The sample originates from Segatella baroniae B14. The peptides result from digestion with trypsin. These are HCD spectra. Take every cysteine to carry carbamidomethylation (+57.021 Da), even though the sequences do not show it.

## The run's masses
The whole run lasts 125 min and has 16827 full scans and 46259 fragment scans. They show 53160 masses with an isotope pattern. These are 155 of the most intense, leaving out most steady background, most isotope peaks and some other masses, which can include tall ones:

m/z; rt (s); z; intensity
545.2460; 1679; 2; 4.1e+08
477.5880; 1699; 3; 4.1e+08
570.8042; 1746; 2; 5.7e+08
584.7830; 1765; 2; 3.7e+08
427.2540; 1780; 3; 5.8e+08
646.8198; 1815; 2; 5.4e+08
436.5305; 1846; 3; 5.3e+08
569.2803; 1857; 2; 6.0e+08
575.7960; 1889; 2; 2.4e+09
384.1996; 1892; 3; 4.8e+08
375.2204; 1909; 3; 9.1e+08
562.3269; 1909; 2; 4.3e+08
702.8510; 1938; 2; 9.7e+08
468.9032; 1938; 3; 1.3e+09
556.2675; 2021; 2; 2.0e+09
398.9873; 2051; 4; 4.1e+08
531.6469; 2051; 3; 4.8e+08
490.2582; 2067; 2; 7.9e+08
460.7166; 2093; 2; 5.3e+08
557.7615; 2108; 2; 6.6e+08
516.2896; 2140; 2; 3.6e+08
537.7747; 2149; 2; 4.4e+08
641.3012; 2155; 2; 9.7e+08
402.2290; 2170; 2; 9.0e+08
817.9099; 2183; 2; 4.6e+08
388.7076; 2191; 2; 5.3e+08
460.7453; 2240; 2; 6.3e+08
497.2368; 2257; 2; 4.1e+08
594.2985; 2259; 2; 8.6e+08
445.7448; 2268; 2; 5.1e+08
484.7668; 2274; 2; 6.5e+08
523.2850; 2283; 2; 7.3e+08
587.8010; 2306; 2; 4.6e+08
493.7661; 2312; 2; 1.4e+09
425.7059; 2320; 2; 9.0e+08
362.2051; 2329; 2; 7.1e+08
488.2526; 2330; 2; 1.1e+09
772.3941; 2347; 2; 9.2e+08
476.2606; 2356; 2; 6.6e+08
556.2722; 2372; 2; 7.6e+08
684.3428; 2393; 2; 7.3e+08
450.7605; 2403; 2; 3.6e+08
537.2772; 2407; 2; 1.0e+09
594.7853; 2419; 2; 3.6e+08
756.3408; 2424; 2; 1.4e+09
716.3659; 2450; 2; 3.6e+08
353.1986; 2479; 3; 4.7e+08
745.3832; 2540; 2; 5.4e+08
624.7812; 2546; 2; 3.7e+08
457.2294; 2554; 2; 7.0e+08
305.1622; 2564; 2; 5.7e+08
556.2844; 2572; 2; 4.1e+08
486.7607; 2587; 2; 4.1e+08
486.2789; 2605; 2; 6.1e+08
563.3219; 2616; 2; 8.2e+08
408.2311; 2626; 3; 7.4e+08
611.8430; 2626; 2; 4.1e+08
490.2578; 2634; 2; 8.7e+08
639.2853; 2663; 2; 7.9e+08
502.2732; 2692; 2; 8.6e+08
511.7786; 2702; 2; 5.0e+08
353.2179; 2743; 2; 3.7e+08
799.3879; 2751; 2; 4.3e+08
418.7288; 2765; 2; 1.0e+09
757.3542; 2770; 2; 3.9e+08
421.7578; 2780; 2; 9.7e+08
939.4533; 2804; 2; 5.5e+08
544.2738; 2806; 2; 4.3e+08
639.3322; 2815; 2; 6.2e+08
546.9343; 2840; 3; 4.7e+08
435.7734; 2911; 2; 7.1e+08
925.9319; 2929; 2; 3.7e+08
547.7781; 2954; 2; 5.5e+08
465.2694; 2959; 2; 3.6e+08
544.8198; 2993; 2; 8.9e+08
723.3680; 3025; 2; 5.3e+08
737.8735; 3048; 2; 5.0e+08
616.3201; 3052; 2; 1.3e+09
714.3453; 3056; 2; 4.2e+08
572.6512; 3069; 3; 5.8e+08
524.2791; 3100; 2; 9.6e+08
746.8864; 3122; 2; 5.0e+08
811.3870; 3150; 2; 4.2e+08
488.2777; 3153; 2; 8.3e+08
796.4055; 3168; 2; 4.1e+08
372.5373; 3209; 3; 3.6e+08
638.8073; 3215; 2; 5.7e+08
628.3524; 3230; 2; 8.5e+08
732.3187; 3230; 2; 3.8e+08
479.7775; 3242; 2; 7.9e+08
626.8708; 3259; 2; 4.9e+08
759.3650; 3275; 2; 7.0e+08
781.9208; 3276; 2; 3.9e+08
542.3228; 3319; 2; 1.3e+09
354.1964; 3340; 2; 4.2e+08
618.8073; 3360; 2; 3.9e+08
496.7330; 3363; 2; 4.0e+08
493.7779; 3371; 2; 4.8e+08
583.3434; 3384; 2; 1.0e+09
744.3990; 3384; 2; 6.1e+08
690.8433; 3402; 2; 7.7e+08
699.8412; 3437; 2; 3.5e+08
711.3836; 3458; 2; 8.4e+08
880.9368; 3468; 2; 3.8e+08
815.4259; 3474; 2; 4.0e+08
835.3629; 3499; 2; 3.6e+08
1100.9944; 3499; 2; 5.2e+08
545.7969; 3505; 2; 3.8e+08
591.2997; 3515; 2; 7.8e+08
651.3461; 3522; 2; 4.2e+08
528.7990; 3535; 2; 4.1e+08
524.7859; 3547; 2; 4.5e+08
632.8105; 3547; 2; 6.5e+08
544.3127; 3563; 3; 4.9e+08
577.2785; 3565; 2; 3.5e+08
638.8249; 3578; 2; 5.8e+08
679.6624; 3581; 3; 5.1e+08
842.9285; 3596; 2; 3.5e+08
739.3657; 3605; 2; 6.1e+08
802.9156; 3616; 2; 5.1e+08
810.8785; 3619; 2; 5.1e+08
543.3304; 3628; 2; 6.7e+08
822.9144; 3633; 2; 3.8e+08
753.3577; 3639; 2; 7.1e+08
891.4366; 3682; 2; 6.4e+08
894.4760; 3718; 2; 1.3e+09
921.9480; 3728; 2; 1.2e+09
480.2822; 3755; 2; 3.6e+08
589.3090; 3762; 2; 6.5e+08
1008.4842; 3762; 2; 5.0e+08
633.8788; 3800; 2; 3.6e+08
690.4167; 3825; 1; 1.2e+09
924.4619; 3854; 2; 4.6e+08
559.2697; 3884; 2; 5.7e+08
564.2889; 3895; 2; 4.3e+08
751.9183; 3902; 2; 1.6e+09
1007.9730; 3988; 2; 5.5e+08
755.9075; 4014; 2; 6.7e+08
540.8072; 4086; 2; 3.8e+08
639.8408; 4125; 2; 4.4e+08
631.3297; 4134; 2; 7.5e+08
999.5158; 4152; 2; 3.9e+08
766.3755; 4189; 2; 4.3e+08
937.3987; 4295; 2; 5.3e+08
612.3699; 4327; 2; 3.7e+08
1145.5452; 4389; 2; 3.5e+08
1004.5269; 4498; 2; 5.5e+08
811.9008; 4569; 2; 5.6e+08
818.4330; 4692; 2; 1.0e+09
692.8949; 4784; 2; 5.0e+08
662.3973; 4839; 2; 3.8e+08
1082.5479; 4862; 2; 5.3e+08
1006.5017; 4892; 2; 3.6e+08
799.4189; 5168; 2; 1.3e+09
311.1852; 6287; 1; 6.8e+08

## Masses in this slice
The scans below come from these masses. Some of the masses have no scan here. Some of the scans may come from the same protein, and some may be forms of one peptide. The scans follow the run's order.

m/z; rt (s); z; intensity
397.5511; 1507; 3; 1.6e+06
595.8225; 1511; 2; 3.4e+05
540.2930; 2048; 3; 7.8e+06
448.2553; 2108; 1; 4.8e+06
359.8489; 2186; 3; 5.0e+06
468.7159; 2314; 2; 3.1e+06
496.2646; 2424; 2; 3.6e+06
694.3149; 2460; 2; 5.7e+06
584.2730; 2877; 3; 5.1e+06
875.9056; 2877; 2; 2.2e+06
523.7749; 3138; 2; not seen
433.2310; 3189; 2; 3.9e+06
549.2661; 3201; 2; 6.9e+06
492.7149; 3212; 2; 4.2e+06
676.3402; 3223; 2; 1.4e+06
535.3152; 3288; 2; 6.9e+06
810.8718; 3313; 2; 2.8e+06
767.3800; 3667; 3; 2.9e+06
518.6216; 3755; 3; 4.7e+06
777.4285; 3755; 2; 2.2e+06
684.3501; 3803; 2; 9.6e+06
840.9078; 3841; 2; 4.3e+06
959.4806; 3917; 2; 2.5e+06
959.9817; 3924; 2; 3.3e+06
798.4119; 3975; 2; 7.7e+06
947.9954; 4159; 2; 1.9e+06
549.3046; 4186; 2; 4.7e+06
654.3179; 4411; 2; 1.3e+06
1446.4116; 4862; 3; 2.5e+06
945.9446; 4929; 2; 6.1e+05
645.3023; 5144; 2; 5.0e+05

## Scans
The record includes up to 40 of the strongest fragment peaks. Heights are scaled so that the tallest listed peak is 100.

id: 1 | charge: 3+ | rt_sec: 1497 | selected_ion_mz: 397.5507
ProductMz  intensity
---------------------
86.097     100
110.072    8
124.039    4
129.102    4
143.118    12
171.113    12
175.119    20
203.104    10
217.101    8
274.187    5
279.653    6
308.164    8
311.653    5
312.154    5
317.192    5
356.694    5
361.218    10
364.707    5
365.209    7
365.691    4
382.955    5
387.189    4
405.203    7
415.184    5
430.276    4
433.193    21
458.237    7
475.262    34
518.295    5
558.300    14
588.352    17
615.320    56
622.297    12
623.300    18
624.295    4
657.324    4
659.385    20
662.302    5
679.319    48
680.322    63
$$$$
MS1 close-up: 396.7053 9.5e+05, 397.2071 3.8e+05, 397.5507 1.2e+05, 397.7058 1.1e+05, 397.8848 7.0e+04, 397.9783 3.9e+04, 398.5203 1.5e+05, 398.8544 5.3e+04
Sequence: HGTHVAGTIAAR (0.99)
Protein: Subtilase family protein (PBR_1378, D8DSX6, Segatella baroniae)
What each peak is: y(1) = 175.119, y(3) = 317.192, y(4) = 430.276, y(6) = 588.352, y(7) = 659.385, b(4) = 433.193, b(4)^2 = 217.101, y(11)-H2O^2 = 518.295, b(4)-H2O = 415.184, Imm-L/I = 86.097, Imm-H = 110.072
Probable co-eluting peptide: LGM[+15.9949]NSVR/2 at m/z 396.71, with b(2) = 171.113, y(2) = 274.187, y(3) = 361.218, y(4) = 475.262, y(5) = 622.297, y(6) = 679.319

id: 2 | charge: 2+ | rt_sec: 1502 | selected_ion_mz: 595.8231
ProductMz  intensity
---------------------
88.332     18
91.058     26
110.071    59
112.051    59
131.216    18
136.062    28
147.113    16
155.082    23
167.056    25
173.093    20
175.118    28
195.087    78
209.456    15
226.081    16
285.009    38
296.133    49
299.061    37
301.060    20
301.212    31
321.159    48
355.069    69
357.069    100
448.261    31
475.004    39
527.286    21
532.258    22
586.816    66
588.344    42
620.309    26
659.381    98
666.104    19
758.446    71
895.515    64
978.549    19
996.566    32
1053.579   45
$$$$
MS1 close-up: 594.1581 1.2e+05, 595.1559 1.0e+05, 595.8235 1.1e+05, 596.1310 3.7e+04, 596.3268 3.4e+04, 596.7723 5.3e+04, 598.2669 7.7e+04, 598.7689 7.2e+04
Same neutral mass as scan 1, in a different charge state and at about the same time. The peaks in common include that scan's y(1), y(6) and y(7).
Sequence: HGTHVAGTIAAR (0.99)
Protein: Subtilase family protein (PBR_1378, D8DSX6, Segatella baroniae)
What each peak is: y(1) = 175.118, y(6) = 588.344, y(7) = 659.381, y(8) = 758.446, y(9) = 895.515, y(9)^2 = 448.261, y(10) = 996.566, y(11) = 1053.579, y(11)^2 = 527.286, b(2) = 195.087, b(3) = 296.133, b(5) = 532.258, y(10)-H2O = 978.549, precursor-H2O^2 = 586.816, Imm-H = 110.071

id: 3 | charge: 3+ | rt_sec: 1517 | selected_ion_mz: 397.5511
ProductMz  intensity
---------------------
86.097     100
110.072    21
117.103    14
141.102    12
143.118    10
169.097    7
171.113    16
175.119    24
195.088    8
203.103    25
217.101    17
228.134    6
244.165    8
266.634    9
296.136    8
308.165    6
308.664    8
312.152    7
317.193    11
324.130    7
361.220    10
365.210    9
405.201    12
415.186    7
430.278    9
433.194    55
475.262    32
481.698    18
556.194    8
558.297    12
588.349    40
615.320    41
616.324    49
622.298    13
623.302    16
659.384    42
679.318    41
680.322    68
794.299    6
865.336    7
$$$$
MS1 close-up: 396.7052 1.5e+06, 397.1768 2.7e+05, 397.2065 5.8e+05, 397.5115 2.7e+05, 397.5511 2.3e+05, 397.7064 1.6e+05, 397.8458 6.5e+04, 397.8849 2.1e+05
The same neutral mass as scan 2, at another charge and at about the same time. The peaks in common include scan 2's b(2), b(3), y(1), y(6) and y(7).
Sequence: HGTHVAGTIAAR (0.99)
Protein: Subtilase family protein (PBR_1378, D8DSX6, Segatella baroniae)
What each peak is: y(1) = 175.119, y(3) = 317.193, y(4) = 430.278, y(6) = 588.349, y(7) = 659.384, b(2) = 195.088, b(3) = 296.136, b(4) = 433.194, b(4)^2 = 217.101, b(5)^2 = 266.634, b(4)-H2O = 415.186, a(4) = 405.201, int(VAG) = 228.134, Imm-L/I = 86.097, Imm-H = 110.072
Probable co-eluting peptide: LGM[+15.9949]NSVR/2 at m/z 396.71, with b(2) = 171.113, y(3) = 361.220, y(4) = 475.262, y(5) = 622.298, y(6) = 679.318

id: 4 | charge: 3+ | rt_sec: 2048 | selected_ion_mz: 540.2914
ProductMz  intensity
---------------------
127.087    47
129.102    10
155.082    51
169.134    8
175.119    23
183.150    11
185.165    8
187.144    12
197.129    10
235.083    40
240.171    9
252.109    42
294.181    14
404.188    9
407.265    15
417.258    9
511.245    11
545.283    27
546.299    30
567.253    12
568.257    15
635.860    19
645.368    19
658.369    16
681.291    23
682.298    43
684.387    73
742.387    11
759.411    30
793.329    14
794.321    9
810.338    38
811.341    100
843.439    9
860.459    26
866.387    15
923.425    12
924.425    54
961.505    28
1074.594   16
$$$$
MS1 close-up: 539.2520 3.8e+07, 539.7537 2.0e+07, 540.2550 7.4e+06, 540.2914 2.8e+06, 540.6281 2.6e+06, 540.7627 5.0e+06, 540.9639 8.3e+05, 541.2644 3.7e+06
Sequence: NHPPVITTNVENKR (0.99)
Protein: Subtilase family protein (PBR_1378, D8DSX6, Segatella baroniae)
What each peak is: y(1) = 175.119, y(3) = 417.258, y(4) = 546.299, y(5) = 645.368, y(8) = 961.505, y(9) = 1074.594, y(11)^2 = 635.860, y(12)^2 = 684.387, b(2) = 252.109, b(5) = 545.283, b(6) = 658.369, b(7) = 759.411, b(8) = 860.459, b(2)-NH3 = 235.083, b(7)-NH3 = 742.387, b(8)-NH3 = 843.439, int(PV-CO) = 169.134, int(PV) = 197.129, int(PPV) = 294.181, int(PPVI) = 407.265
Probable co-eluting peptide: GPIENYNDR/2 at m/z 539.25, with b(2) = 155.082, y(3) = 404.188, y(4) = 567.253, y(5) = 681.291, y(6) = 810.338, y(7) = 923.425

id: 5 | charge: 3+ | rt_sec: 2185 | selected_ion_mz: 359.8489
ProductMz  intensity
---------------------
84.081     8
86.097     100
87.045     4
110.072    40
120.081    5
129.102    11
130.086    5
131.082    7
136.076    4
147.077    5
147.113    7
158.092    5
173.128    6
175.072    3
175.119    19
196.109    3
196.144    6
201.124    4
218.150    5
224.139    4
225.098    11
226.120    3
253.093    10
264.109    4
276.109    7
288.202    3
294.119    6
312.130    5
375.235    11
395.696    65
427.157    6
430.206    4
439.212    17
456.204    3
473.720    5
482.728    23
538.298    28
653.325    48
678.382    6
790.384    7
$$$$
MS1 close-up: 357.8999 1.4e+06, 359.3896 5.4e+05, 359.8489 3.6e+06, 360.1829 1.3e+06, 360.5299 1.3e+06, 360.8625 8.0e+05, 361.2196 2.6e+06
Sequence: LSSHDYSIR (0.99)
Protein: Polysaccharide export protein, BexD/CtrA/VexA family (PBR_1969, D8DWD9, Segatella baroniae)
What each peak is: y(1) = 175.119, y(2) = 288.202, y(3) = 375.235, y(4) = 538.298, y(5) = 653.325, y(6) = 790.384, y(6)^2 = 395.696, y(7)^2 = 439.212, y(8)^2 = 482.728, b(2) = 201.124, y(1)-NH3 = 158.092, y(7)-H2O^2 = 430.206, y(8)-H2O^2 = 473.720, a(2) = 173.128, int(SS-CO) = 147.077, int(SS) = 175.072, int(SH) = 225.098, int(HD) = 253.093, int(SSH-H2O) = 294.119, int(SSH) = 312.130, int(SSHD) = 427.157, Imm-L/I = 86.097, Imm-H = 110.072, Imm-Y = 136.076

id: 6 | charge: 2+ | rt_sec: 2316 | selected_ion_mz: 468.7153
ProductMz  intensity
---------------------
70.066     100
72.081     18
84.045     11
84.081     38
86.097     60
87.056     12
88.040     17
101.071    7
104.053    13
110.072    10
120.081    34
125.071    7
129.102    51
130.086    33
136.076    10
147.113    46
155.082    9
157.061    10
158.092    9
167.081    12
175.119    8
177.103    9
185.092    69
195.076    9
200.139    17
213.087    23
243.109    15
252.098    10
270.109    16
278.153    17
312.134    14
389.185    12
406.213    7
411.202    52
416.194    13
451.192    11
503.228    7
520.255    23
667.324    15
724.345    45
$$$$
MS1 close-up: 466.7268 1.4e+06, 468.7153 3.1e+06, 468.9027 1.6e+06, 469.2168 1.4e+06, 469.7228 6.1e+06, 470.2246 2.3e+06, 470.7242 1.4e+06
Sequence: DPGFNQMK (0.99)
Protein: Uncharacterized protein (PBR_1226, D8DV26, Segatella baroniae)
What each peak is: y(1) = 147.113, y(2) = 278.153, y(3) = 406.213, y(4) = 520.255, y(5) = 667.324, y(6) = 724.345, y(7)^2 = 411.202, b(2) = 213.087, b(3) = 270.109, y(1)-H2O = 129.102, y(1)-NH3 = 130.086, y(3)-NH3 = 389.185, y(4)-NH3 = 503.228, b(2)-H2O = 195.076, b(3)-H2O = 252.098, a(1) = 88.040, a(2) = 185.092, int(PG) = 155.082, int(NQ) = 243.109, int(PGFN) = 416.194, Imm-P = 70.066, Imm-Q-NH3 = 84.045, Imm-K-NH3 = 84.081, Imm-N = 87.056, Imm-Q = 101.071, Imm-M = 104.053, Imm-F = 120.081

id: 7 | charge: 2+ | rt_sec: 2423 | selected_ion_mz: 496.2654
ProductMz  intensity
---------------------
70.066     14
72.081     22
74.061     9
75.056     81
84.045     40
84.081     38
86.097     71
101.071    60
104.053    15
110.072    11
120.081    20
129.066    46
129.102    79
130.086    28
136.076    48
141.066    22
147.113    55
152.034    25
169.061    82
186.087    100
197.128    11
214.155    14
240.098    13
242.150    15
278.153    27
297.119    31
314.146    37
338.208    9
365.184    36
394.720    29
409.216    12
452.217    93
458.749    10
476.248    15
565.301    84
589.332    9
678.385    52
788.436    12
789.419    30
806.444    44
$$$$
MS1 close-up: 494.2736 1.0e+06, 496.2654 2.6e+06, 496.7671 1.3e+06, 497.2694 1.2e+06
Sequence: GQQIISSMK (0.99)
Protein: Subtilase family protein (PBR_1378, D8DSX6, Segatella baroniae)
What each peak is: y(1) = 147.113, y(2) = 278.153, y(3) = 365.184, y(4) = 452.217, y(5) = 565.301, y(6) = 678.385, y(7) = 806.444, b(2) = 186.087, b(3) = 314.146, y(1)-H2O = 129.102, y(1)-NH3 = 130.086, y(7)-H2O = 788.436, y(7)-NH3 = 789.419, y(7)-H2O^2 = 394.720, y(8)-H2O^2 = 458.749, b(2)-NH3 = 169.061, b(3)-NH3 = 297.119, b(4)-H2O = 409.216, int(QI-CO) = 214.155, int(QI) = 242.150, Imm-Q-NH3 = 84.045, Imm-K-NH3 = 84.081, Imm-L/I = 86.097, Imm-Q = 101.071, Imm-M = 104.053

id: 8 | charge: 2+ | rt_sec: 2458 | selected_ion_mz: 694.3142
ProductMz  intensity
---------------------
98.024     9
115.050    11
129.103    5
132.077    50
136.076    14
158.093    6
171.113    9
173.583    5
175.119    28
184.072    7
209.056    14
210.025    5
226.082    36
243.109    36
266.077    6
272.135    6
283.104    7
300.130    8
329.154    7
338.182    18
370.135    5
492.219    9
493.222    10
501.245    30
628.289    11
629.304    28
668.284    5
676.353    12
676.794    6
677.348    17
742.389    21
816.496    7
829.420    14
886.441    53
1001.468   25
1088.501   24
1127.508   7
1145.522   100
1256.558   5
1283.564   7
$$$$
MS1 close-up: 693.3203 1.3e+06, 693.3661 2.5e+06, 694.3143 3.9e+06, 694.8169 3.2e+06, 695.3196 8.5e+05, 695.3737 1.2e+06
Sequence: NQGSDGSLQYYR (0.99)
Protein: Subtilase family protein (PBR_1378, D8DSX6, Segatella baroniae)
What each peak is: y(1) = 175.119, y(2) = 338.182, y(3) = 501.245, y(4) = 629.304, y(5) = 742.389, y(6) = 829.420, y(7) = 886.441, y(8) = 1001.468, y(9) = 1088.501, y(10) = 1145.522, b(2) = 243.109, b(3) = 300.130, y(1)-NH3 = 158.093, y(10)-H2O = 1127.508, y(11)-NH3 = 1256.558, y(11)-H2O^2 = 628.289, b(2)-NH3 = 226.082, b(3)-NH3 = 283.104, b(4)-NH3 = 370.135, a(3) = 272.135, Imm-Y = 136.076

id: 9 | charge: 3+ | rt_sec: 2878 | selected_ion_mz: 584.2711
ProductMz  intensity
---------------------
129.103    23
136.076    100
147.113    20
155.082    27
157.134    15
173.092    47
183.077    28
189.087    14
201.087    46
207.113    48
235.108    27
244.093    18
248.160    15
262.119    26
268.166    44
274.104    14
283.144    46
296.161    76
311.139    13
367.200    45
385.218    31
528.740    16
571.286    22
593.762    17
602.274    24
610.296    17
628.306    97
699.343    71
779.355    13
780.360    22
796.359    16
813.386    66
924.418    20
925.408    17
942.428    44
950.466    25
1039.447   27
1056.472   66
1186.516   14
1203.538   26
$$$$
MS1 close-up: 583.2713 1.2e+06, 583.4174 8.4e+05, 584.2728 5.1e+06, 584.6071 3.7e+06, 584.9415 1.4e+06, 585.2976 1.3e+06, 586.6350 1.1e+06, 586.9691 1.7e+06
Sequence: EAIAYFNENAGGEHTK (0.99)
Protein: Subtilase family protein (PBR_1378, D8DSX6, Segatella baroniae)
What each peak is: y(1) = 147.113, y(2) = 248.160, y(3) = 385.218, y(5) = 571.286, y(6) = 628.306, y(7) = 699.343, y(8) = 813.386, y(9) = 942.428, y(10) = 1056.472, y(10)^2 = 528.740, y(11) = 1203.538, y(11)^2 = 602.274, b(2) = 201.087, y(1)-H2O = 129.103, y(6)-H2O = 610.296, y(8)-NH3 = 796.359, y(9)-H2O = 924.418, y(9)-NH3 = 925.408, y(10)-NH3 = 1039.447, y(11)-NH3 = 1186.516, y(11)-NH3^2 = 593.762, b(2)-H2O = 183.077, b(3)-H2O = 296.161, b(4)-H2O = 367.200, a(2) = 173.092, int(AY-CO) = 207.113, int(AY) = 235.108, int(NE) = 244.093, int(FN) = 262.119, int(YF-CO) = 283.144, int(YF) = 311.139, Imm-Y = 136.076

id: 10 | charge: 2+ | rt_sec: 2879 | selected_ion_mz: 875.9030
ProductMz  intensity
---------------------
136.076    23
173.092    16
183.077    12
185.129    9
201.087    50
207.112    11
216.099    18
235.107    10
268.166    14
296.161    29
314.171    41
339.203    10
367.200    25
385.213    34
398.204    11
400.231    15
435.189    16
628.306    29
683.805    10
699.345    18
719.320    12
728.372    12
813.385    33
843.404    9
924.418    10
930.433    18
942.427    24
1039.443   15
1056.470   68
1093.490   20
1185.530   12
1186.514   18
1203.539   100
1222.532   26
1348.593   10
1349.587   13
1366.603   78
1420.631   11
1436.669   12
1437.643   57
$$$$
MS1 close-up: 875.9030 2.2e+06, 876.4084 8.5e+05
The same neutral mass as scan 9, in a different charge state and at about the same time. The peaks in common include scan 9's b(2), y(6), y(7), y(8), y(9), y(10) and y(11).
Sequence: EAIAYFNENAGGEHTK (0.99)
Protein: Subtilase family protein (PBR_1378, D8DSX6, Segatella baroniae)
What each peak is: y(6) = 628.306, y(7) = 699.345, y(8) = 813.385, y(9) = 942.427, y(10) = 1056.470, y(11) = 1203.539, y(12)^2 = 683.805, y(13) = 1437.643, y(13)^2 = 719.320, b(2) = 201.087, b(3) = 314.171, b(4) = 385.213, b(13) = 1366.603, y(9)-H2O = 924.418, y(10)-NH3 = 1039.443, y(11)-H2O = 1185.530, y(11)-NH3 = 1186.514, b(2)-H2O = 183.077, b(3)-H2O = 296.161, b(4)-H2O = 367.200, b(13)-H2O = 1348.593, a(2) = 173.092, int(AI) = 185.129, int(AY-CO) = 207.112, int(AY) = 235.107, Imm-Y = 136.076, b(13)-H2O M+1 = 1349.587
Probable co-eluting peptide: SQVTIEYSDDNVPQR/2 at m/z 875.92, with b(2) = 216.099, y(3) = 400.231, y(6) = 728.372, y(8) = 930.433, y(9) = 1093.490, y(10) = 1222.532, y(12) = 1436.669

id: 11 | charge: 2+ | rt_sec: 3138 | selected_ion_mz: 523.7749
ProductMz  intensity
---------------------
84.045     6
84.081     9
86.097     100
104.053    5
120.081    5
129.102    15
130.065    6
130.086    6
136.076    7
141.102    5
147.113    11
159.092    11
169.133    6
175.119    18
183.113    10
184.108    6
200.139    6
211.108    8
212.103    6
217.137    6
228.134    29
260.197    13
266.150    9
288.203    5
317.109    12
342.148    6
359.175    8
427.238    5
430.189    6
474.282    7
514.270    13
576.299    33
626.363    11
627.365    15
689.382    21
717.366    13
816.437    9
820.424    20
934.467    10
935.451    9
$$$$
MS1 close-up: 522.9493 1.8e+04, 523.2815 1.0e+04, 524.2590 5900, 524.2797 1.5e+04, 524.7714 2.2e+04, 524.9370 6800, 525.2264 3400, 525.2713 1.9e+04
Sequence: unassigned
A peptide near this m/z would explain some peaks: INMISNDLK/2 at m/z 524.28, with y(1) = 147.113, b(2) = 228.134, y(2) = 260.197, b(3) = 359.175, y(5) = 576.299, y(6) = 689.382, y(7) = 820.424, y(8) = 934.467

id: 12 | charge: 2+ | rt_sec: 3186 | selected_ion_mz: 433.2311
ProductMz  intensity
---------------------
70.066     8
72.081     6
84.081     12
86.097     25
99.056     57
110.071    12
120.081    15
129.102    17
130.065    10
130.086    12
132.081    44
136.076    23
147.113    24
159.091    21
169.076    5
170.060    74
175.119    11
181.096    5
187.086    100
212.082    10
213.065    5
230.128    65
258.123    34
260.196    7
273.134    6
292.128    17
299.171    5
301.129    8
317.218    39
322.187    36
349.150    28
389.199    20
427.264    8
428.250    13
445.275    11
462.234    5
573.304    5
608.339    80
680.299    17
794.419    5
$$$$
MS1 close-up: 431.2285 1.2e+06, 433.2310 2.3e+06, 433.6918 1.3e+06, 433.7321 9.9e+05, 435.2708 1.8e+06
Sequence: AWYQGLK (0.99)
Protein: Uncharacterized protein (PBR_1226, D8DV26, Segatella baroniae)
What each peak is: y(1) = 147.113, y(2) = 260.196, y(3) = 317.218, y(4) = 445.275, y(5) = 608.339, y(6) = 794.419, b(2) = 258.123, y(1)-H2O = 129.102, y(1)-NH3 = 130.086, y(4)-H2O = 427.264, y(4)-NH3 = 428.250, y(6)-NH3^2 = 389.199, a(2) = 230.128, int(YQ) = 292.128, int(QGL) = 299.171, int(YQG) = 349.150, int(YQGL) = 462.234, Imm-K-NH3 = 84.081, Imm-L/I = 86.097, Imm-Y = 136.076, Imm-W = 159.091

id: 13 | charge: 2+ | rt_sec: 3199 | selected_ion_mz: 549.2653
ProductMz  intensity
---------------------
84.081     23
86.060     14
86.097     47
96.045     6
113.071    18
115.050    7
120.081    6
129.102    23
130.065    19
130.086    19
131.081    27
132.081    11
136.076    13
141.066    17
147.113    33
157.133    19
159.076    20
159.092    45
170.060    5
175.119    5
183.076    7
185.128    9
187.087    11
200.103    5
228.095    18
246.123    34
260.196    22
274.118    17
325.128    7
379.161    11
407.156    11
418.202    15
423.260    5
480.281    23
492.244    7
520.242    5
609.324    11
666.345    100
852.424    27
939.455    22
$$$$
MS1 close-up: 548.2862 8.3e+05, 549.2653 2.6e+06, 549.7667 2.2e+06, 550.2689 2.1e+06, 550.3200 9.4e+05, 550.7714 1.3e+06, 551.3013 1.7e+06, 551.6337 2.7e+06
Sequence: GTSWGEGYIK (0.99)
Protein: Subtilase family protein (PBR_1378, D8DSX6, Segatella baroniae)
What each peak is: y(1) = 147.113, y(2) = 260.196, y(3) = 423.260, y(4) = 480.281, y(5) = 609.324, y(6) = 666.345, y(7) = 852.424, y(8) = 939.455, b(2) = 159.076, y(1)-H2O = 129.102, y(1)-NH3 = 130.086, y(7)-NH3^2 = 418.202, b(2)-H2O = 141.066, b(3)-H2O = 228.095, a(2) = 131.081, int(SW-CO) = 246.123, int(SW) = 274.118, int(GEGY) = 407.156, Imm-K-NH3 = 84.081, Imm-L/I = 86.097, Imm-Y = 136.076, Imm-W = 159.092

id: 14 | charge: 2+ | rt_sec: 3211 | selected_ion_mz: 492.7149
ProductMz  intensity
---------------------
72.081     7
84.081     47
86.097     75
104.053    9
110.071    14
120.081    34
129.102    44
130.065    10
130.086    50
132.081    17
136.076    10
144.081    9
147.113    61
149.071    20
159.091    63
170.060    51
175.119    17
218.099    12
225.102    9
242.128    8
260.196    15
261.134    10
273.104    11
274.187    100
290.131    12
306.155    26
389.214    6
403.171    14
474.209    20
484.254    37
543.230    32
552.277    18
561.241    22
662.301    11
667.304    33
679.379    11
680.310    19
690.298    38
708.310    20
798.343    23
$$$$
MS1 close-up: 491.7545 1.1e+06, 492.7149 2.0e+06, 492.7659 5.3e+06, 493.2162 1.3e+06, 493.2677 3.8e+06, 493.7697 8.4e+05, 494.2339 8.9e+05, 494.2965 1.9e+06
Sequence: WMDYDVR (0.99)
Protein: Uncharacterized protein (PBR_1226, D8DV26, Segatella baroniae)
What each peak is: y(1) = 175.119, y(2) = 274.187, y(3) = 389.214, y(4) = 552.277, y(5) = 667.304, y(6) = 798.343, a(2) = 290.131, Imm-V = 72.081, Imm-M = 104.053, Imm-Y = 136.076, Imm-W = 159.091

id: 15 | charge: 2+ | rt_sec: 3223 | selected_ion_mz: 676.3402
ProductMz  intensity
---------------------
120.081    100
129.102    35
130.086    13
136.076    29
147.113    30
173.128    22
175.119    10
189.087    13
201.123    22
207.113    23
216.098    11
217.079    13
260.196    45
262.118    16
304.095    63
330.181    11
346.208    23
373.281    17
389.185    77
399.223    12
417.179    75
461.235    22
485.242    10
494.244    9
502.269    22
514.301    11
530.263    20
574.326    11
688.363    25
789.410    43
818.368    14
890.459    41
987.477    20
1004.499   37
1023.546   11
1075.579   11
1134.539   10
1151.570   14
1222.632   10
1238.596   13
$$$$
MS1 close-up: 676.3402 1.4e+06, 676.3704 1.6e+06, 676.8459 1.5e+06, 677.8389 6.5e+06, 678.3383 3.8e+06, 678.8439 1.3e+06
Sequence: LSFNTTNLDAQK (0.90)
Protein: Subtilase family protein (PBR_1378, D8DSX6, Segatella baroniae)
What each peak is: y(1) = 147.113, y(3) = 346.208, y(4) = 461.235, y(6) = 688.363, y(7) = 789.410, y(8) = 890.459, y(9) = 1004.499, y(10) = 1151.570, y(11) = 1238.596, b(2) = 201.123, y(1)-H2O = 129.102, y(1)-NH3 = 130.086, y(9)-NH3 = 987.477, y(9)-NH3^2 = 494.244, y(10)-NH3 = 1134.539, b(3)-H2O = 330.181, a(2) = 173.128, int(NT) = 216.098, int(FN) = 262.118, Imm-F = 120.081

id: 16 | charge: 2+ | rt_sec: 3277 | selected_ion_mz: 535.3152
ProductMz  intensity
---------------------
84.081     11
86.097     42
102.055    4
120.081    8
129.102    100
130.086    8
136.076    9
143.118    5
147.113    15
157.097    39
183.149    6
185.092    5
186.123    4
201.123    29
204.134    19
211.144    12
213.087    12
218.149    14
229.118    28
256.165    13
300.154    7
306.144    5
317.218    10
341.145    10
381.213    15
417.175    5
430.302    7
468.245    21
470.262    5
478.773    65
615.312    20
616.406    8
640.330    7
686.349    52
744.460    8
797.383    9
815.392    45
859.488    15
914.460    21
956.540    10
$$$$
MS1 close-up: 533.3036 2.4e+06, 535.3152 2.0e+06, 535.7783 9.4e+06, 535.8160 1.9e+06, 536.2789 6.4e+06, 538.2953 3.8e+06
Sequence: IPDQSVLLGK (0.99)
Protein: Uncharacterized protein (PBR_1226, D8DV26, Segatella baroniae)
What each peak is: y(1) = 147.113, y(2) = 204.134, y(3) = 317.218, y(4) = 430.302, y(6) = 616.406, y(7) = 744.460, y(8) = 859.488, y(9) = 956.540, y(9)^2 = 478.773, b(2) = 211.144, b(6) = 640.330, y(1)-H2O = 129.102, y(1)-NH3 = 130.086, y(2)-H2O = 186.123, y(9)-NH3^2 = 470.262, a(2) = 183.149, int(PDQ) = 341.145, Imm-K-NH3 = 84.081, Imm-L/I = 86.097
Probable co-eluting peptide: GVVEAFSYAK/2 at m/z 535.78, with b(2) = 157.097, y(2) = 218.149, b(3) = 256.165, y(3) = 381.213, y(4) = 468.245, y(5) = 615.312, y(6) = 686.349, y(7) = 815.392, y(8) = 914.460

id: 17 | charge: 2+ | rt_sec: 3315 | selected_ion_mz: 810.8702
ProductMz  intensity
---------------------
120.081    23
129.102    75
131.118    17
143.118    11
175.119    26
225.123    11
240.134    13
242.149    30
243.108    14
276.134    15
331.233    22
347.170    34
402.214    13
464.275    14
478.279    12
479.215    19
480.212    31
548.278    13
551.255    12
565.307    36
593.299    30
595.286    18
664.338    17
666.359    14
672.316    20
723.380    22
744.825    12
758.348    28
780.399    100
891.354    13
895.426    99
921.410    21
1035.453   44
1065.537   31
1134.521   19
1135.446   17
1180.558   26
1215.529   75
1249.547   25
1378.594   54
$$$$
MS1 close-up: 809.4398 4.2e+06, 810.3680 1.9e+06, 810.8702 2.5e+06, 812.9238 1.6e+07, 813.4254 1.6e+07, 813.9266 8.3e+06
Sequence: IQEDVNYYTSMTR picked at isotope +1 (0.99)
Protein: Polysaccharide export protein, BexD/CtrA/VexA family (PBR_1969, D8DWD9, Segatella baroniae)
What each peak is: y(1) = 175.119, y(5) = 595.286, y(6) = 758.348, y(7) = 921.410, y(8) = 1035.453, y(9) = 1134.521, y(10) = 1249.547, y(11) = 1378.594, b(2) = 242.149, y(12)-H2O^2 = 744.825, b(2)-NH3 = 225.123

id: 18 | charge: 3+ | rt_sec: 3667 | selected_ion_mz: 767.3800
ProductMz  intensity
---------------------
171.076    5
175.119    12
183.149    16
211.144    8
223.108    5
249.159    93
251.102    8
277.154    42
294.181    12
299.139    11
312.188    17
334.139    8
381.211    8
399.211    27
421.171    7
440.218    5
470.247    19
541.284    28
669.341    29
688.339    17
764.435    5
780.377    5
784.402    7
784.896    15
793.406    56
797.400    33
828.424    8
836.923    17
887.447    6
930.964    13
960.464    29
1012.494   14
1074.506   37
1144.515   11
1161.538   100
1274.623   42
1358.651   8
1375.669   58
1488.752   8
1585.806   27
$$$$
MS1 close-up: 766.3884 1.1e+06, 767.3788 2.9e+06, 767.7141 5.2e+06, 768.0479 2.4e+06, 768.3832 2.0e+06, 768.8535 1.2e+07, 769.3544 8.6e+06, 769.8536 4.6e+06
Sequence: LYYSTSPITLSNYQQAASHR (0.99)
Protein: Subtilase family protein (PBR_1378, D8DSX6, Segatella baroniae)
What each peak is: y(1) = 175.119, y(3) = 399.211, y(4) = 470.247, y(5) = 541.284, y(6) = 669.341, y(7) = 797.400, y(8) = 960.464, y(9) = 1074.506, y(10) = 1161.538, y(11) = 1274.623, y(12) = 1375.669, y(12)^2 = 688.339, y(13) = 1488.752, y(14) = 1585.806, y(14)^2 = 793.406, y(15)^2 = 836.923, y(16)^2 = 887.447, y(17)^2 = 930.964, y(18)^2 = 1012.494, b(2) = 277.154, b(3) = 440.218, y(7)-NH3 = 780.377, y(10)-NH3 = 1144.515, y(12)-NH3 = 1358.651, y(14)-H2O^2 = 784.402, y(14)-NH3^2 = 784.896, a(2) = 249.159, int(PI-CO) = 183.149, int(PI) = 211.144, int(YS-CO) = 223.108, int(YS) = 251.102

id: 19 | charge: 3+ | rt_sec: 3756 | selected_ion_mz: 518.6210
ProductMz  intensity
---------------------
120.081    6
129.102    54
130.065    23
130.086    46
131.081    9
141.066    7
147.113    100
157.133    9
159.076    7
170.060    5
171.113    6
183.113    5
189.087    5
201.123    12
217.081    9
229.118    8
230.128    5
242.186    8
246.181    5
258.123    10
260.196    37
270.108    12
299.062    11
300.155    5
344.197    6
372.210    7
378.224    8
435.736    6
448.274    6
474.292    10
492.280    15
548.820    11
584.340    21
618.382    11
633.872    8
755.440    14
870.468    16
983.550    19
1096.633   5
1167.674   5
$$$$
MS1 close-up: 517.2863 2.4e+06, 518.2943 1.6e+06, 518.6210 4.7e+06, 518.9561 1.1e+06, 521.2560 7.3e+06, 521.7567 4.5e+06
Sequence: ASEVAILDHGISTLK (0.99)
Protein: Subtilase family protein (PBR_1378, D8DSX6, Segatella baroniae)
What each peak is: y(1) = 147.113, y(2) = 260.196, y(4) = 448.274, y(6) = 618.382, y(7) = 755.440, y(7)^2 = 378.224, y(8) = 870.468, y(8)^2 = 435.736, y(9) = 983.550, y(9)^2 = 492.280, y(10) = 1096.633, y(10)^2 = 548.820, y(11) = 1167.674, y(11)^2 = 584.340, y(12)^2 = 633.872, b(2) = 159.076, y(1)-H2O = 129.102, y(1)-NH3 = 130.086, y(2)-H2O = 242.186, b(2)-H2O = 141.066, b(3)-H2O = 270.108, a(2) = 131.081, int(VA) = 171.113, int(IS-H2O) = 183.113, int(ST) = 189.087, int(IS) = 201.123, int(SE) = 217.081, int(EV) = 229.118, int(EVA) = 300.155

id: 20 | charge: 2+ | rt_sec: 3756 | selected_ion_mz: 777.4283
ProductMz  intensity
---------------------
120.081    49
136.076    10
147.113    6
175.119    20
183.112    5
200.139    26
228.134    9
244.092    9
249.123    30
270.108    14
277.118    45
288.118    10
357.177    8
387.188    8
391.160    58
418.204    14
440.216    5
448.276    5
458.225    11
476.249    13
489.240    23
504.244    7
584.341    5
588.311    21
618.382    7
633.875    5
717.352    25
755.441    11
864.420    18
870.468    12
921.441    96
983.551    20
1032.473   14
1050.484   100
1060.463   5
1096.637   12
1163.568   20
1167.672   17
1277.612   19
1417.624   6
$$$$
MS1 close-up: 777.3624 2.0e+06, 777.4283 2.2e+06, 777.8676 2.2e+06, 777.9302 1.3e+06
Same neutral mass as scan 19, in a different charge state and at about the same time. Recurring here: scan 19's y(6), y(7), y(8), y(9), y(10), y(11), y(11)^2 and y(12)^2.
Sequence: ASEVAILDHGISTLK (0.99)
Protein: Subtilase family protein (PBR_1378, D8DSX6, Segatella baroniae)
What each peak is: y(1) = 147.113, y(4) = 448.276, y(6) = 618.382, y(7) = 755.441, y(8) = 870.468, y(9) = 983.551, y(10) = 1096.637, y(11) = 1167.672, y(11)^2 = 584.341, y(12)^2 = 633.875, b(3) = 288.118, b(4) = 387.188, b(5) = 458.225, b(3)-H2O = 270.108, b(5)-H2O = 440.216, b(12)-H2O^2 = 588.311
Probable co-eluting peptide: FENIEGFEVAGADR/2 at m/z 777.36, with y(1) = 175.119, b(2) = 277.118, b(3) = 391.160, y(4) = 418.204, y(5) = 489.240, b(4) = 504.244, y(7) = 717.352, y(8) = 864.420, y(9) = 921.441, y(10) = 1050.484, y(11) = 1163.568, y(12) = 1277.612

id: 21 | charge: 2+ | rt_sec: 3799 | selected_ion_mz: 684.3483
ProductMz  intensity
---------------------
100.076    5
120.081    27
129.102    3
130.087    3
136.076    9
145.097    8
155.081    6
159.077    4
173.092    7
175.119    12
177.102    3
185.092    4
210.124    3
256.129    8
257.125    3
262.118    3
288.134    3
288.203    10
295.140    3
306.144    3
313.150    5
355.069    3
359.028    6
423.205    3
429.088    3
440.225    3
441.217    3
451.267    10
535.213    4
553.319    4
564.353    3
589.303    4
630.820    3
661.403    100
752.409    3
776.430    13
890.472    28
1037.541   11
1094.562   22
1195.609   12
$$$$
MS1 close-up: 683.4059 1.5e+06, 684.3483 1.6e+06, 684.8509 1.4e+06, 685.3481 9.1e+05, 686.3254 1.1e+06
Sequence: ATTGFNDPLYIR (0.99)
Protein: Subtilase family protein (PBR_1378, D8DSX6, Segatella baroniae)
What each peak is: y(1) = 175.119, y(2) = 288.203, y(3) = 451.267, y(4) = 564.353, y(5) = 661.403, y(6) = 776.430, y(7) = 890.472, y(8) = 1037.541, y(9) = 1094.562, y(10) = 1195.609, b(2) = 173.092, y(10)-H2O^2 = 589.303, b(2)-H2O = 155.081, b(3)-H2O = 256.129, b(4)-H2O = 313.150, a(2) = 145.097, int(TG) = 159.077, int(FN) = 262.118, int(TGF-H2O) = 288.134, int(TGF) = 306.144, Imm-F = 120.081, Imm-Y = 136.076

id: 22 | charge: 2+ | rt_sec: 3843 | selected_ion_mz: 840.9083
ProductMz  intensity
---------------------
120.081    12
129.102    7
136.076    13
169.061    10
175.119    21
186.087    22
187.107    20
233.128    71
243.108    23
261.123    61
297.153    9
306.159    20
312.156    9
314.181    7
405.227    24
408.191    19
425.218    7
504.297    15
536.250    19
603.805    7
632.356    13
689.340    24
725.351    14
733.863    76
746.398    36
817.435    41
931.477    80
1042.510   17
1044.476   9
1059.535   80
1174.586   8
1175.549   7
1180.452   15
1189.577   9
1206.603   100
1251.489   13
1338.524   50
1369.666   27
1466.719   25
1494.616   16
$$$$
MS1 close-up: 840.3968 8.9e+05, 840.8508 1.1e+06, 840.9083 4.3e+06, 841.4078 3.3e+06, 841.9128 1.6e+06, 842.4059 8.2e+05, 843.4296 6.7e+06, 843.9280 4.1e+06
Sequence: DVPYFQNANQVVMR (0.99)
Protein: Polysaccharide export protein, BexD/CtrA/VexA family (PBR_1969, D8DWD9, Segatella baroniae)
What each peak is: y(1) = 175.119, y(2) = 306.159, y(3) = 405.227, y(4) = 504.297, y(5) = 632.356, y(6) = 746.398, y(7) = 817.435, y(8) = 931.477, y(9) = 1059.535, y(10) = 1206.603, y(10)^2 = 603.805, y(11) = 1369.666, y(12) = 1466.719, y(12)^2 = 733.863, b(3) = 312.156, y(9)-NH3 = 1042.510, y(10)-NH3 = 1189.577, y(12)-NH3^2 = 725.351, a(2) = 187.107, int(NA) = 186.087, int(PY-CO) = 233.128, int(QN) = 243.108, int(PY) = 261.123, int(PYF) = 408.191, int(PYFQ) = 536.250, Imm-F = 120.081, Imm-Y = 136.076

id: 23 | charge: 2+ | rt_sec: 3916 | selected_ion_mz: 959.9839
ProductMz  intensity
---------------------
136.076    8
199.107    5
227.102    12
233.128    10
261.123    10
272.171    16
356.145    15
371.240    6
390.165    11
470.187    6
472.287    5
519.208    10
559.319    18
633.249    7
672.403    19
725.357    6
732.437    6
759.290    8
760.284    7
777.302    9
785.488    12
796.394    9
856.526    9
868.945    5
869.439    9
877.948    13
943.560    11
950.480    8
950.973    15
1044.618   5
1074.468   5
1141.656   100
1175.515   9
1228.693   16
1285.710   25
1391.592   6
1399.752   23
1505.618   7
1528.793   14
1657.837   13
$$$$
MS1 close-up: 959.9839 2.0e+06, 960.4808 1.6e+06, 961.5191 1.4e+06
Sequence: YPEENGSPTSAILSTVPR picked at isotope +1 (0.99)
Protein: Subtilase family protein (PBR_1378, D8DSX6, Segatella baroniae)
What each peak is: y(2) = 272.171, y(3) = 371.240, y(4) = 472.287, y(5) = 559.319, y(6) = 672.403, y(7) = 785.488, y(8) = 856.526, y(9) = 943.560, y(11) = 1141.656, y(12) = 1228.693, y(13) = 1285.710, y(14) = 1399.752, y(15) = 1528.793, y(16) = 1657.837, y(17)^2 = 877.948, b(2) = 261.123, b(3) = 390.165, b(4) = 519.208, b(5) = 633.249, b(7) = 777.302, y(17)-H2O^2 = 868.945, y(17)-NH3^2 = 869.439, b(7)-H2O = 759.290, b(7)-NH3 = 760.284, a(2) = 233.128, precursor-H2O^2 = 950.480, precursor-NH3^2 = 950.973, int(PT) = 199.107, int(PE) = 227.102, int(PEE) = 356.145, int(PEEN) = 470.187, Imm-Y = 136.076

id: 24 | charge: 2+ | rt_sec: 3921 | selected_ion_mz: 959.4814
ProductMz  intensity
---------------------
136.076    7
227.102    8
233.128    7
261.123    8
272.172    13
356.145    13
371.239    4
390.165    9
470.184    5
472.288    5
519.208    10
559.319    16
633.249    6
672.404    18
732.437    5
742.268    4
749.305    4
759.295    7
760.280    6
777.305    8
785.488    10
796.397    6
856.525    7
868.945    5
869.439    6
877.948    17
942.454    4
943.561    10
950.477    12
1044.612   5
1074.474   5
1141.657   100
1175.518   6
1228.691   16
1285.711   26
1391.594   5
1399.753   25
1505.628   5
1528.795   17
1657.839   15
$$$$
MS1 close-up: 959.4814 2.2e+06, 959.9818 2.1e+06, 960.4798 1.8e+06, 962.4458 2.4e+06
Sequence: YPEENGSPTSAILSTVPR (0.99)
Protein: Subtilase family protein (PBR_1378, D8DSX6, Segatella baroniae)
What each peak is: y(2) = 272.172, y(3) = 371.239, y(4) = 472.288, y(5) = 559.319, y(6) = 672.404, y(7) = 785.488, y(8) = 856.525, y(9) = 943.561, y(10) = 1044.612, y(11) = 1141.657, y(12) = 1228.691, y(13) = 1285.711, y(14) = 1399.753, y(15) = 1528.795, y(16) = 1657.839, y(17)^2 = 877.948, b(2) = 261.123, b(3) = 390.165, b(4) = 519.208, b(5) = 633.249, b(7) = 777.305, y(17)-H2O^2 = 868.945, y(17)-NH3^2 = 869.439, b(7)-H2O = 759.295, b(7)-NH3 = 760.280, a(2) = 233.128, a(7) = 749.305, precursor-H2O^2 = 950.477, int(PE) = 227.102, int(PEE) = 356.145, Imm-Y = 136.076

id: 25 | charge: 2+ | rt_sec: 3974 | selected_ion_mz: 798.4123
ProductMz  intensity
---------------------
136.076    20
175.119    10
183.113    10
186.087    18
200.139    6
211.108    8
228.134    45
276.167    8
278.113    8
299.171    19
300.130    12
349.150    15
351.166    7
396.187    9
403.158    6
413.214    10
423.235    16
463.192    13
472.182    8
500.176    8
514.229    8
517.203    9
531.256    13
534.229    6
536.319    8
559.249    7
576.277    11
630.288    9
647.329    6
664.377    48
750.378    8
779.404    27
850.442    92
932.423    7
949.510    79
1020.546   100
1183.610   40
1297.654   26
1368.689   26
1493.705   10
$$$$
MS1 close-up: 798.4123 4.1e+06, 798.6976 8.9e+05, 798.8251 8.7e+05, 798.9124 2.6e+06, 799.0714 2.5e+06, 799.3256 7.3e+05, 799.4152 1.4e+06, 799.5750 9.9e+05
Sequence: INANYAVADQIFTR (0.99)
Protein: Subtilase family protein (PBR_1378, D8DSX6, Segatella baroniae)
What each peak is: y(1) = 175.119, y(2) = 276.167, y(3) = 423.235, y(4) = 536.319, y(5) = 664.377, y(6) = 779.404, y(7) = 850.442, y(8) = 949.510, y(9) = 1020.546, y(10) = 1183.610, y(11) = 1297.654, y(12) = 1368.689, b(2) = 228.134, b(3) = 299.171, b(4) = 413.214, b(5) = 576.277, b(2)-NH3 = 211.108, b(4)-NH3 = 396.187, b(5)-NH3 = 559.249, b(6)-NH3 = 630.288, a(2) = 200.139, int(NA) = 186.087, int(NY) = 278.113, int(NAN) = 300.130, int(ANY) = 349.150, int(NANY) = 463.192, Imm-Y = 136.076

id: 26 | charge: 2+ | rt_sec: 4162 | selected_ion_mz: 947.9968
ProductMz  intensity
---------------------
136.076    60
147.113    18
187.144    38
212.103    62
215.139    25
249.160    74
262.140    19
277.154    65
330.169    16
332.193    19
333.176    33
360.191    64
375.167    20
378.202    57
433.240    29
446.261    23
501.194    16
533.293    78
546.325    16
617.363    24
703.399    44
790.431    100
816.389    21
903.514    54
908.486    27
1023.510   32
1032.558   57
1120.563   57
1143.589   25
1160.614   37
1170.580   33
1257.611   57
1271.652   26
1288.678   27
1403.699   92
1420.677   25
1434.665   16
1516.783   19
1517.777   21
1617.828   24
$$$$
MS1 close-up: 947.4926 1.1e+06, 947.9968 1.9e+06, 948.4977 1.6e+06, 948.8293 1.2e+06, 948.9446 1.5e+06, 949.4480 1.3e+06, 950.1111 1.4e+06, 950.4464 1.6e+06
Sequence: YLTIDQQEISGISLADK picked at isotope +1 (0.99)
Protein: Uncharacterized protein (PBR_1226, D8DV26, Segatella baroniae)
What each peak is: y(1) = 147.113, y(2) = 262.140, y(3) = 333.176, y(4) = 446.261, y(5) = 533.293, y(7) = 703.399, y(8) = 790.431, y(9) = 903.514, y(10) = 1032.558, y(11) = 1160.614, y(12) = 1288.678, y(13) = 1403.699, y(14) = 1516.783, y(15) = 1617.828, b(2) = 277.154, b(3) = 378.202, y(11)-NH3 = 1143.589, y(12)-NH3 = 1271.652, b(3)-H2O = 360.191, a(2) = 249.160, int(LT-CO) = 187.144, int(LT) = 215.139, int(DQQE) = 501.194, Imm-Y = 136.076, y(14) M+1 = 1517.777

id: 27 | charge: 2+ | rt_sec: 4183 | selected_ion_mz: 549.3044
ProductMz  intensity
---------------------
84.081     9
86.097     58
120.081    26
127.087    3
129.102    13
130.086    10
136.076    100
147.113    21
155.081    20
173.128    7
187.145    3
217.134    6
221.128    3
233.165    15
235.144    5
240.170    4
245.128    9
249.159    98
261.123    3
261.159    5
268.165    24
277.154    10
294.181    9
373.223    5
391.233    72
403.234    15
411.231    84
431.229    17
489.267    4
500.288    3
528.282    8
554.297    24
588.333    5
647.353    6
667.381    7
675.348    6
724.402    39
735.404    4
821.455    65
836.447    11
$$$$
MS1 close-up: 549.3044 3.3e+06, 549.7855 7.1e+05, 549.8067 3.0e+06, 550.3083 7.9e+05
Sequence: YIPGIYPFK (0.99)
Protein: Subtilase family protein (PBR_1378, D8DSX6, Segatella baroniae)
What each peak is: y(1) = 147.113, y(2) = 294.181, y(3) = 391.233, y(4) = 554.297, y(5) = 667.381, y(6) = 724.402, y(7) = 821.455, y(7)^2 = 411.231, b(2) = 277.154, b(4) = 431.229, y(1)-H2O = 129.102, y(1)-NH3 = 130.086, y(3)-H2O = 373.223, a(2) = 249.159, a(4) = 403.234, int(PG-CO) = 127.087, int(PG) = 155.081, int(PF-CO) = 217.134, int(PF) = 245.128, int(YP) = 261.123, int(IPG) = 268.165, int(PGIYP) = 528.282, int(PGIYPF) = 675.348, Imm-K-NH3 = 84.081, Imm-L/I = 86.097, Imm-F = 120.081, Imm-Y = 136.076

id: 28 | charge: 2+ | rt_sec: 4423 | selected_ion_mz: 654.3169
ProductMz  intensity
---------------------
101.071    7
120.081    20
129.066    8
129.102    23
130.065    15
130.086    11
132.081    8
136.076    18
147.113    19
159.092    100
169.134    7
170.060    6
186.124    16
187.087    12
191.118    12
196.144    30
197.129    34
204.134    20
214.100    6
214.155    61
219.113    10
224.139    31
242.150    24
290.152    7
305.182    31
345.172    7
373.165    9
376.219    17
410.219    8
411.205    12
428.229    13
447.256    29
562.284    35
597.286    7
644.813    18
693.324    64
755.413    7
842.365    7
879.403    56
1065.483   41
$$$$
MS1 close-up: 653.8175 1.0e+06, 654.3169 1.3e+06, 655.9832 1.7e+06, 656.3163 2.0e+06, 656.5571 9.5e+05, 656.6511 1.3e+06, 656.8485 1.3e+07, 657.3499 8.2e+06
Sequence: QLWWMDAATGK picked at isotope +1 (0.99)
Protein: Uncharacterized protein (PBR_1226, D8DV26, Segatella baroniae)
What each peak is: y(1) = 147.113, y(2) = 204.134, y(3) = 305.182, y(4) = 376.219, y(5) = 447.256, y(6) = 562.284, y(7) = 693.324, y(8) = 879.403, y(9) = 1065.483, b(2) = 242.150, b(3) = 428.229, y(1)-H2O = 129.102, y(1)-NH3 = 130.086, y(2)-H2O = 186.124, b(2)-H2O = 224.139, b(3)-H2O = 410.219, b(3)-NH3 = 411.205, b(4)-NH3 = 597.286, b(6)-H2O = 842.365, a(1) = 101.071, a(2) = 214.155, precursor-H2O^2 = 644.813, int(WW-CO) = 345.172, int(WW) = 373.165, Imm-W = 159.092

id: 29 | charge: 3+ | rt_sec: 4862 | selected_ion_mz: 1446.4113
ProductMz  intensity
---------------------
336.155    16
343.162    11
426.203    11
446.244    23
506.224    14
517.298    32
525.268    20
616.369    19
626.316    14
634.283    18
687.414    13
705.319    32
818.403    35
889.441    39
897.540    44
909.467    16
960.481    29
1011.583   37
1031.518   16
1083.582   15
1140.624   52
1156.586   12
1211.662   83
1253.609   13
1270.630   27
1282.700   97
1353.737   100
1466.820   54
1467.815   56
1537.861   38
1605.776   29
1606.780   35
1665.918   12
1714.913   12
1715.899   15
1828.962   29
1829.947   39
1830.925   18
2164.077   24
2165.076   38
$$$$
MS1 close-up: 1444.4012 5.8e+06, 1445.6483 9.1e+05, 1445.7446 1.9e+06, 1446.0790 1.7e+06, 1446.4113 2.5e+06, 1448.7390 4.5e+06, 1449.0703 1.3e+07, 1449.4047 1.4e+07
Sequence: unidentified

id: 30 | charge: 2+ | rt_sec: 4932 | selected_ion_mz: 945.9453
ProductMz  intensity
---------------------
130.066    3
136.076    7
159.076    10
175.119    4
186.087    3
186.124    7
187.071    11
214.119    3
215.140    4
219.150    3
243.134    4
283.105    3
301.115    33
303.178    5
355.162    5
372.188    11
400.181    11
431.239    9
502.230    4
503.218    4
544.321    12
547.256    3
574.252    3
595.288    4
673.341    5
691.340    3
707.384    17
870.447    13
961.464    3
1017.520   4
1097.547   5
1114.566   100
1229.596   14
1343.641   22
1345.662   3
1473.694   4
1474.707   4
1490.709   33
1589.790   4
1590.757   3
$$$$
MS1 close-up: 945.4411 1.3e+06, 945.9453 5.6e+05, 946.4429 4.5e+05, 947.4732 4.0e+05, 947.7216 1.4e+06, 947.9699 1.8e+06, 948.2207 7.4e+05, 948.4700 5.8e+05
Sequence: DANVFNDPFYYLQQR picked at isotope +1 (0.99)
Protein: Polysaccharide export protein, BexD/CtrA/VexA family (PBR_1969, D8DWD9, Segatella baroniae)
What each peak is: y(1) = 175.119, y(2) = 303.178, y(3) = 431.239, y(4) = 544.321, y(5) = 707.384, y(6) = 870.447, y(7) = 1017.520, y(8) = 1114.566, y(9) = 1229.596, y(10) = 1343.641, y(11) = 1490.709, y(12) = 1589.790, b(2) = 187.071, b(3) = 301.115, b(4) = 400.181, b(5) = 547.256, y(8)-NH3 = 1097.547, y(11)-NH3 = 1473.694, b(3)-H2O = 283.105, a(2) = 159.076, a(4) = 372.188, int(AN) = 186.087, int(NV-CO) = 186.124, int(NV) = 214.119, Imm-Y = 136.076, y(11)-NH3 M+1 = 1474.707

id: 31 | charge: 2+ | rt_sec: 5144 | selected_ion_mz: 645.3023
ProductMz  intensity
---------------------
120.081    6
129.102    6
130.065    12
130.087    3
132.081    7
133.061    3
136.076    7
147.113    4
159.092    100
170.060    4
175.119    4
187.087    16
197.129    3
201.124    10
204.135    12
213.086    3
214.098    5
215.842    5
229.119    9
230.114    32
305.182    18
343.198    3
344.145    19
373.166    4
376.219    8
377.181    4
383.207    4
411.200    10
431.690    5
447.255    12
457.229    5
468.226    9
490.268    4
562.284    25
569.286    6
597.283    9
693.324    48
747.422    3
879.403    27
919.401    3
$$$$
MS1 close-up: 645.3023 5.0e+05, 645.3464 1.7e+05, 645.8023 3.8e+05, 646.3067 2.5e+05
Sequence: [-17.0265]-QLWWMDAATGK (0.99)
Protein: Uncharacterized protein (PBR_1226, D8DV26, Segatella baroniae)
What each peak is: y(1) = 147.113, y(2) = 204.135, y(3) = 305.182, y(4) = 376.219, y(5) = 447.255, y(6) = 562.284, y(7) = 693.324, y(8) = 879.403, b(3) = 411.200, b(4) = 597.283, y(1)-H2O = 129.102, y(1)-NH3 = 130.087, y(8)-NH3^2 = 431.690, a(2) = 197.129, a(3) = 383.207, a(4) = 569.286, int(ATG) = 230.114, int(WW) = 373.166, Imm-W = 159.092

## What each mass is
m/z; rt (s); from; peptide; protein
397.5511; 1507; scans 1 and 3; HGTHVAGTIAAR; Subtilase family protein (D8DSX6)
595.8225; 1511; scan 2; HGTHVAGTIAAR; Subtilase family protein (D8DSX6)
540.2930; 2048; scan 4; NHPPVITTNVENKR; Subtilase family protein (D8DSX6)
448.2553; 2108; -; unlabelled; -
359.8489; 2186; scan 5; LSSHDYSIR; Polysaccharide export protein, BexD/CtrA/VexA family (D8DWD9)
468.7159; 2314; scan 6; DPGFNQMK; Uncharacterized protein (D8DV26)
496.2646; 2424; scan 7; GQQIISSMK; Subtilase family protein (D8DSX6)
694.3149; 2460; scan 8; NQGSDGSLQYYR; Subtilase family protein (D8DSX6)
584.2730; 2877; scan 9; EAIAYFNENAGGEHTK; Subtilase family protein (D8DSX6)
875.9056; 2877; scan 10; EAIAYFNENAGGEHTK; Subtilase family protein (D8DSX6)
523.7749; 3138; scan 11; unlabelled; -
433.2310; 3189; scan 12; AWYQGLK; Uncharacterized protein (D8DV26)
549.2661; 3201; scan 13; GTSWGEGYIK; Subtilase family protein (D8DSX6)
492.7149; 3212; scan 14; WMDYDVR; Uncharacterized protein (D8DV26)
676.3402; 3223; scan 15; LSFNTTNLDAQK; Subtilase family protein (D8DSX6)
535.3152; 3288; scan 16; IPDQSVLLGK; Uncharacterized protein (D8DV26)
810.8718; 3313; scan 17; IQEDVNYYTSMTR picked at isotope +1; Polysaccharide export protein, BexD/CtrA/VexA family (D8DWD9)
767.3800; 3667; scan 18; LYYSTSPITLSNYQQAASHR; Subtilase family protein (D8DSX6)
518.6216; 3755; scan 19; ASEVAILDHGISTLK; Subtilase family protein (D8DSX6)
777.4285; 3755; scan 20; ASEVAILDHGISTLK; Subtilase family protein (D8DSX6)
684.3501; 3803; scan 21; ATTGFNDPLYIR; Subtilase family protein (D8DSX6)
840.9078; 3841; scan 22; DVPYFQNANQVVMR; Polysaccharide export protein, BexD/CtrA/VexA family (D8DWD9)
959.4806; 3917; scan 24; YPEENGSPTSAILSTVPR; Subtilase family protein (D8DSX6)
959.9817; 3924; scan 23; YPEENGSPTSAILSTVPR picked at isotope +1; Subtilase family protein (D8DSX6)
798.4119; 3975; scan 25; INANYAVADQIFTR; Subtilase family protein (D8DSX6)
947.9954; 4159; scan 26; YLTIDQQEISGISLADK picked at isotope +1; Uncharacterized protein (D8DV26)
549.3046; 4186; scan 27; YIPGIYPFK; Subtilase family protein (D8DSX6)
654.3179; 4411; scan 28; QLWWMDAATGK picked at isotope +1; Uncharacterized protein (D8DV26)
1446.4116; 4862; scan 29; unlabelled; -
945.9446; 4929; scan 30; DANVFNDPFYYLQQR picked at isotope +1; Polysaccharide export protein, BexD/CtrA/VexA family (D8DWD9)
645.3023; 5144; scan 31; [-17.0265]-QLWWMDAATGK; Uncharacterized protein (D8DV26)

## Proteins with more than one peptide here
- Scans 1, 2, 3, 4, 7, 8, 9, 10, 13, 15, 18, 19, 20, 21, 23, 24, 25 and 27: 13 peptides of Subtilase family protein (PBR_1378, D8DSX6, Segatella baroniae). These scans cover residues 135-146, 164-172, 251-262, 350-365, 432-449, 561-606, 630-658, 709-717, 798-807 and 871-882 of its 915 residues.
- Scans 5, 17, 22 and 30: 4 peptides of Polysaccharide export protein, BexD/CtrA/VexA family (PBR_1969, D8DWD9, Segatella baroniae). These scans cover residues 9-31, 190-204 and 221-233 of its 248 residues.
- Scans 6, 12, 14, 16, 26, 28 and 31: 6 peptides of Uncharacterized protein (PBR_1226, D8DV26, Segatella baroniae). These scans cover residues 293-299, 340-354, 369-378, 418-428 and 465-481 of its 487 residues.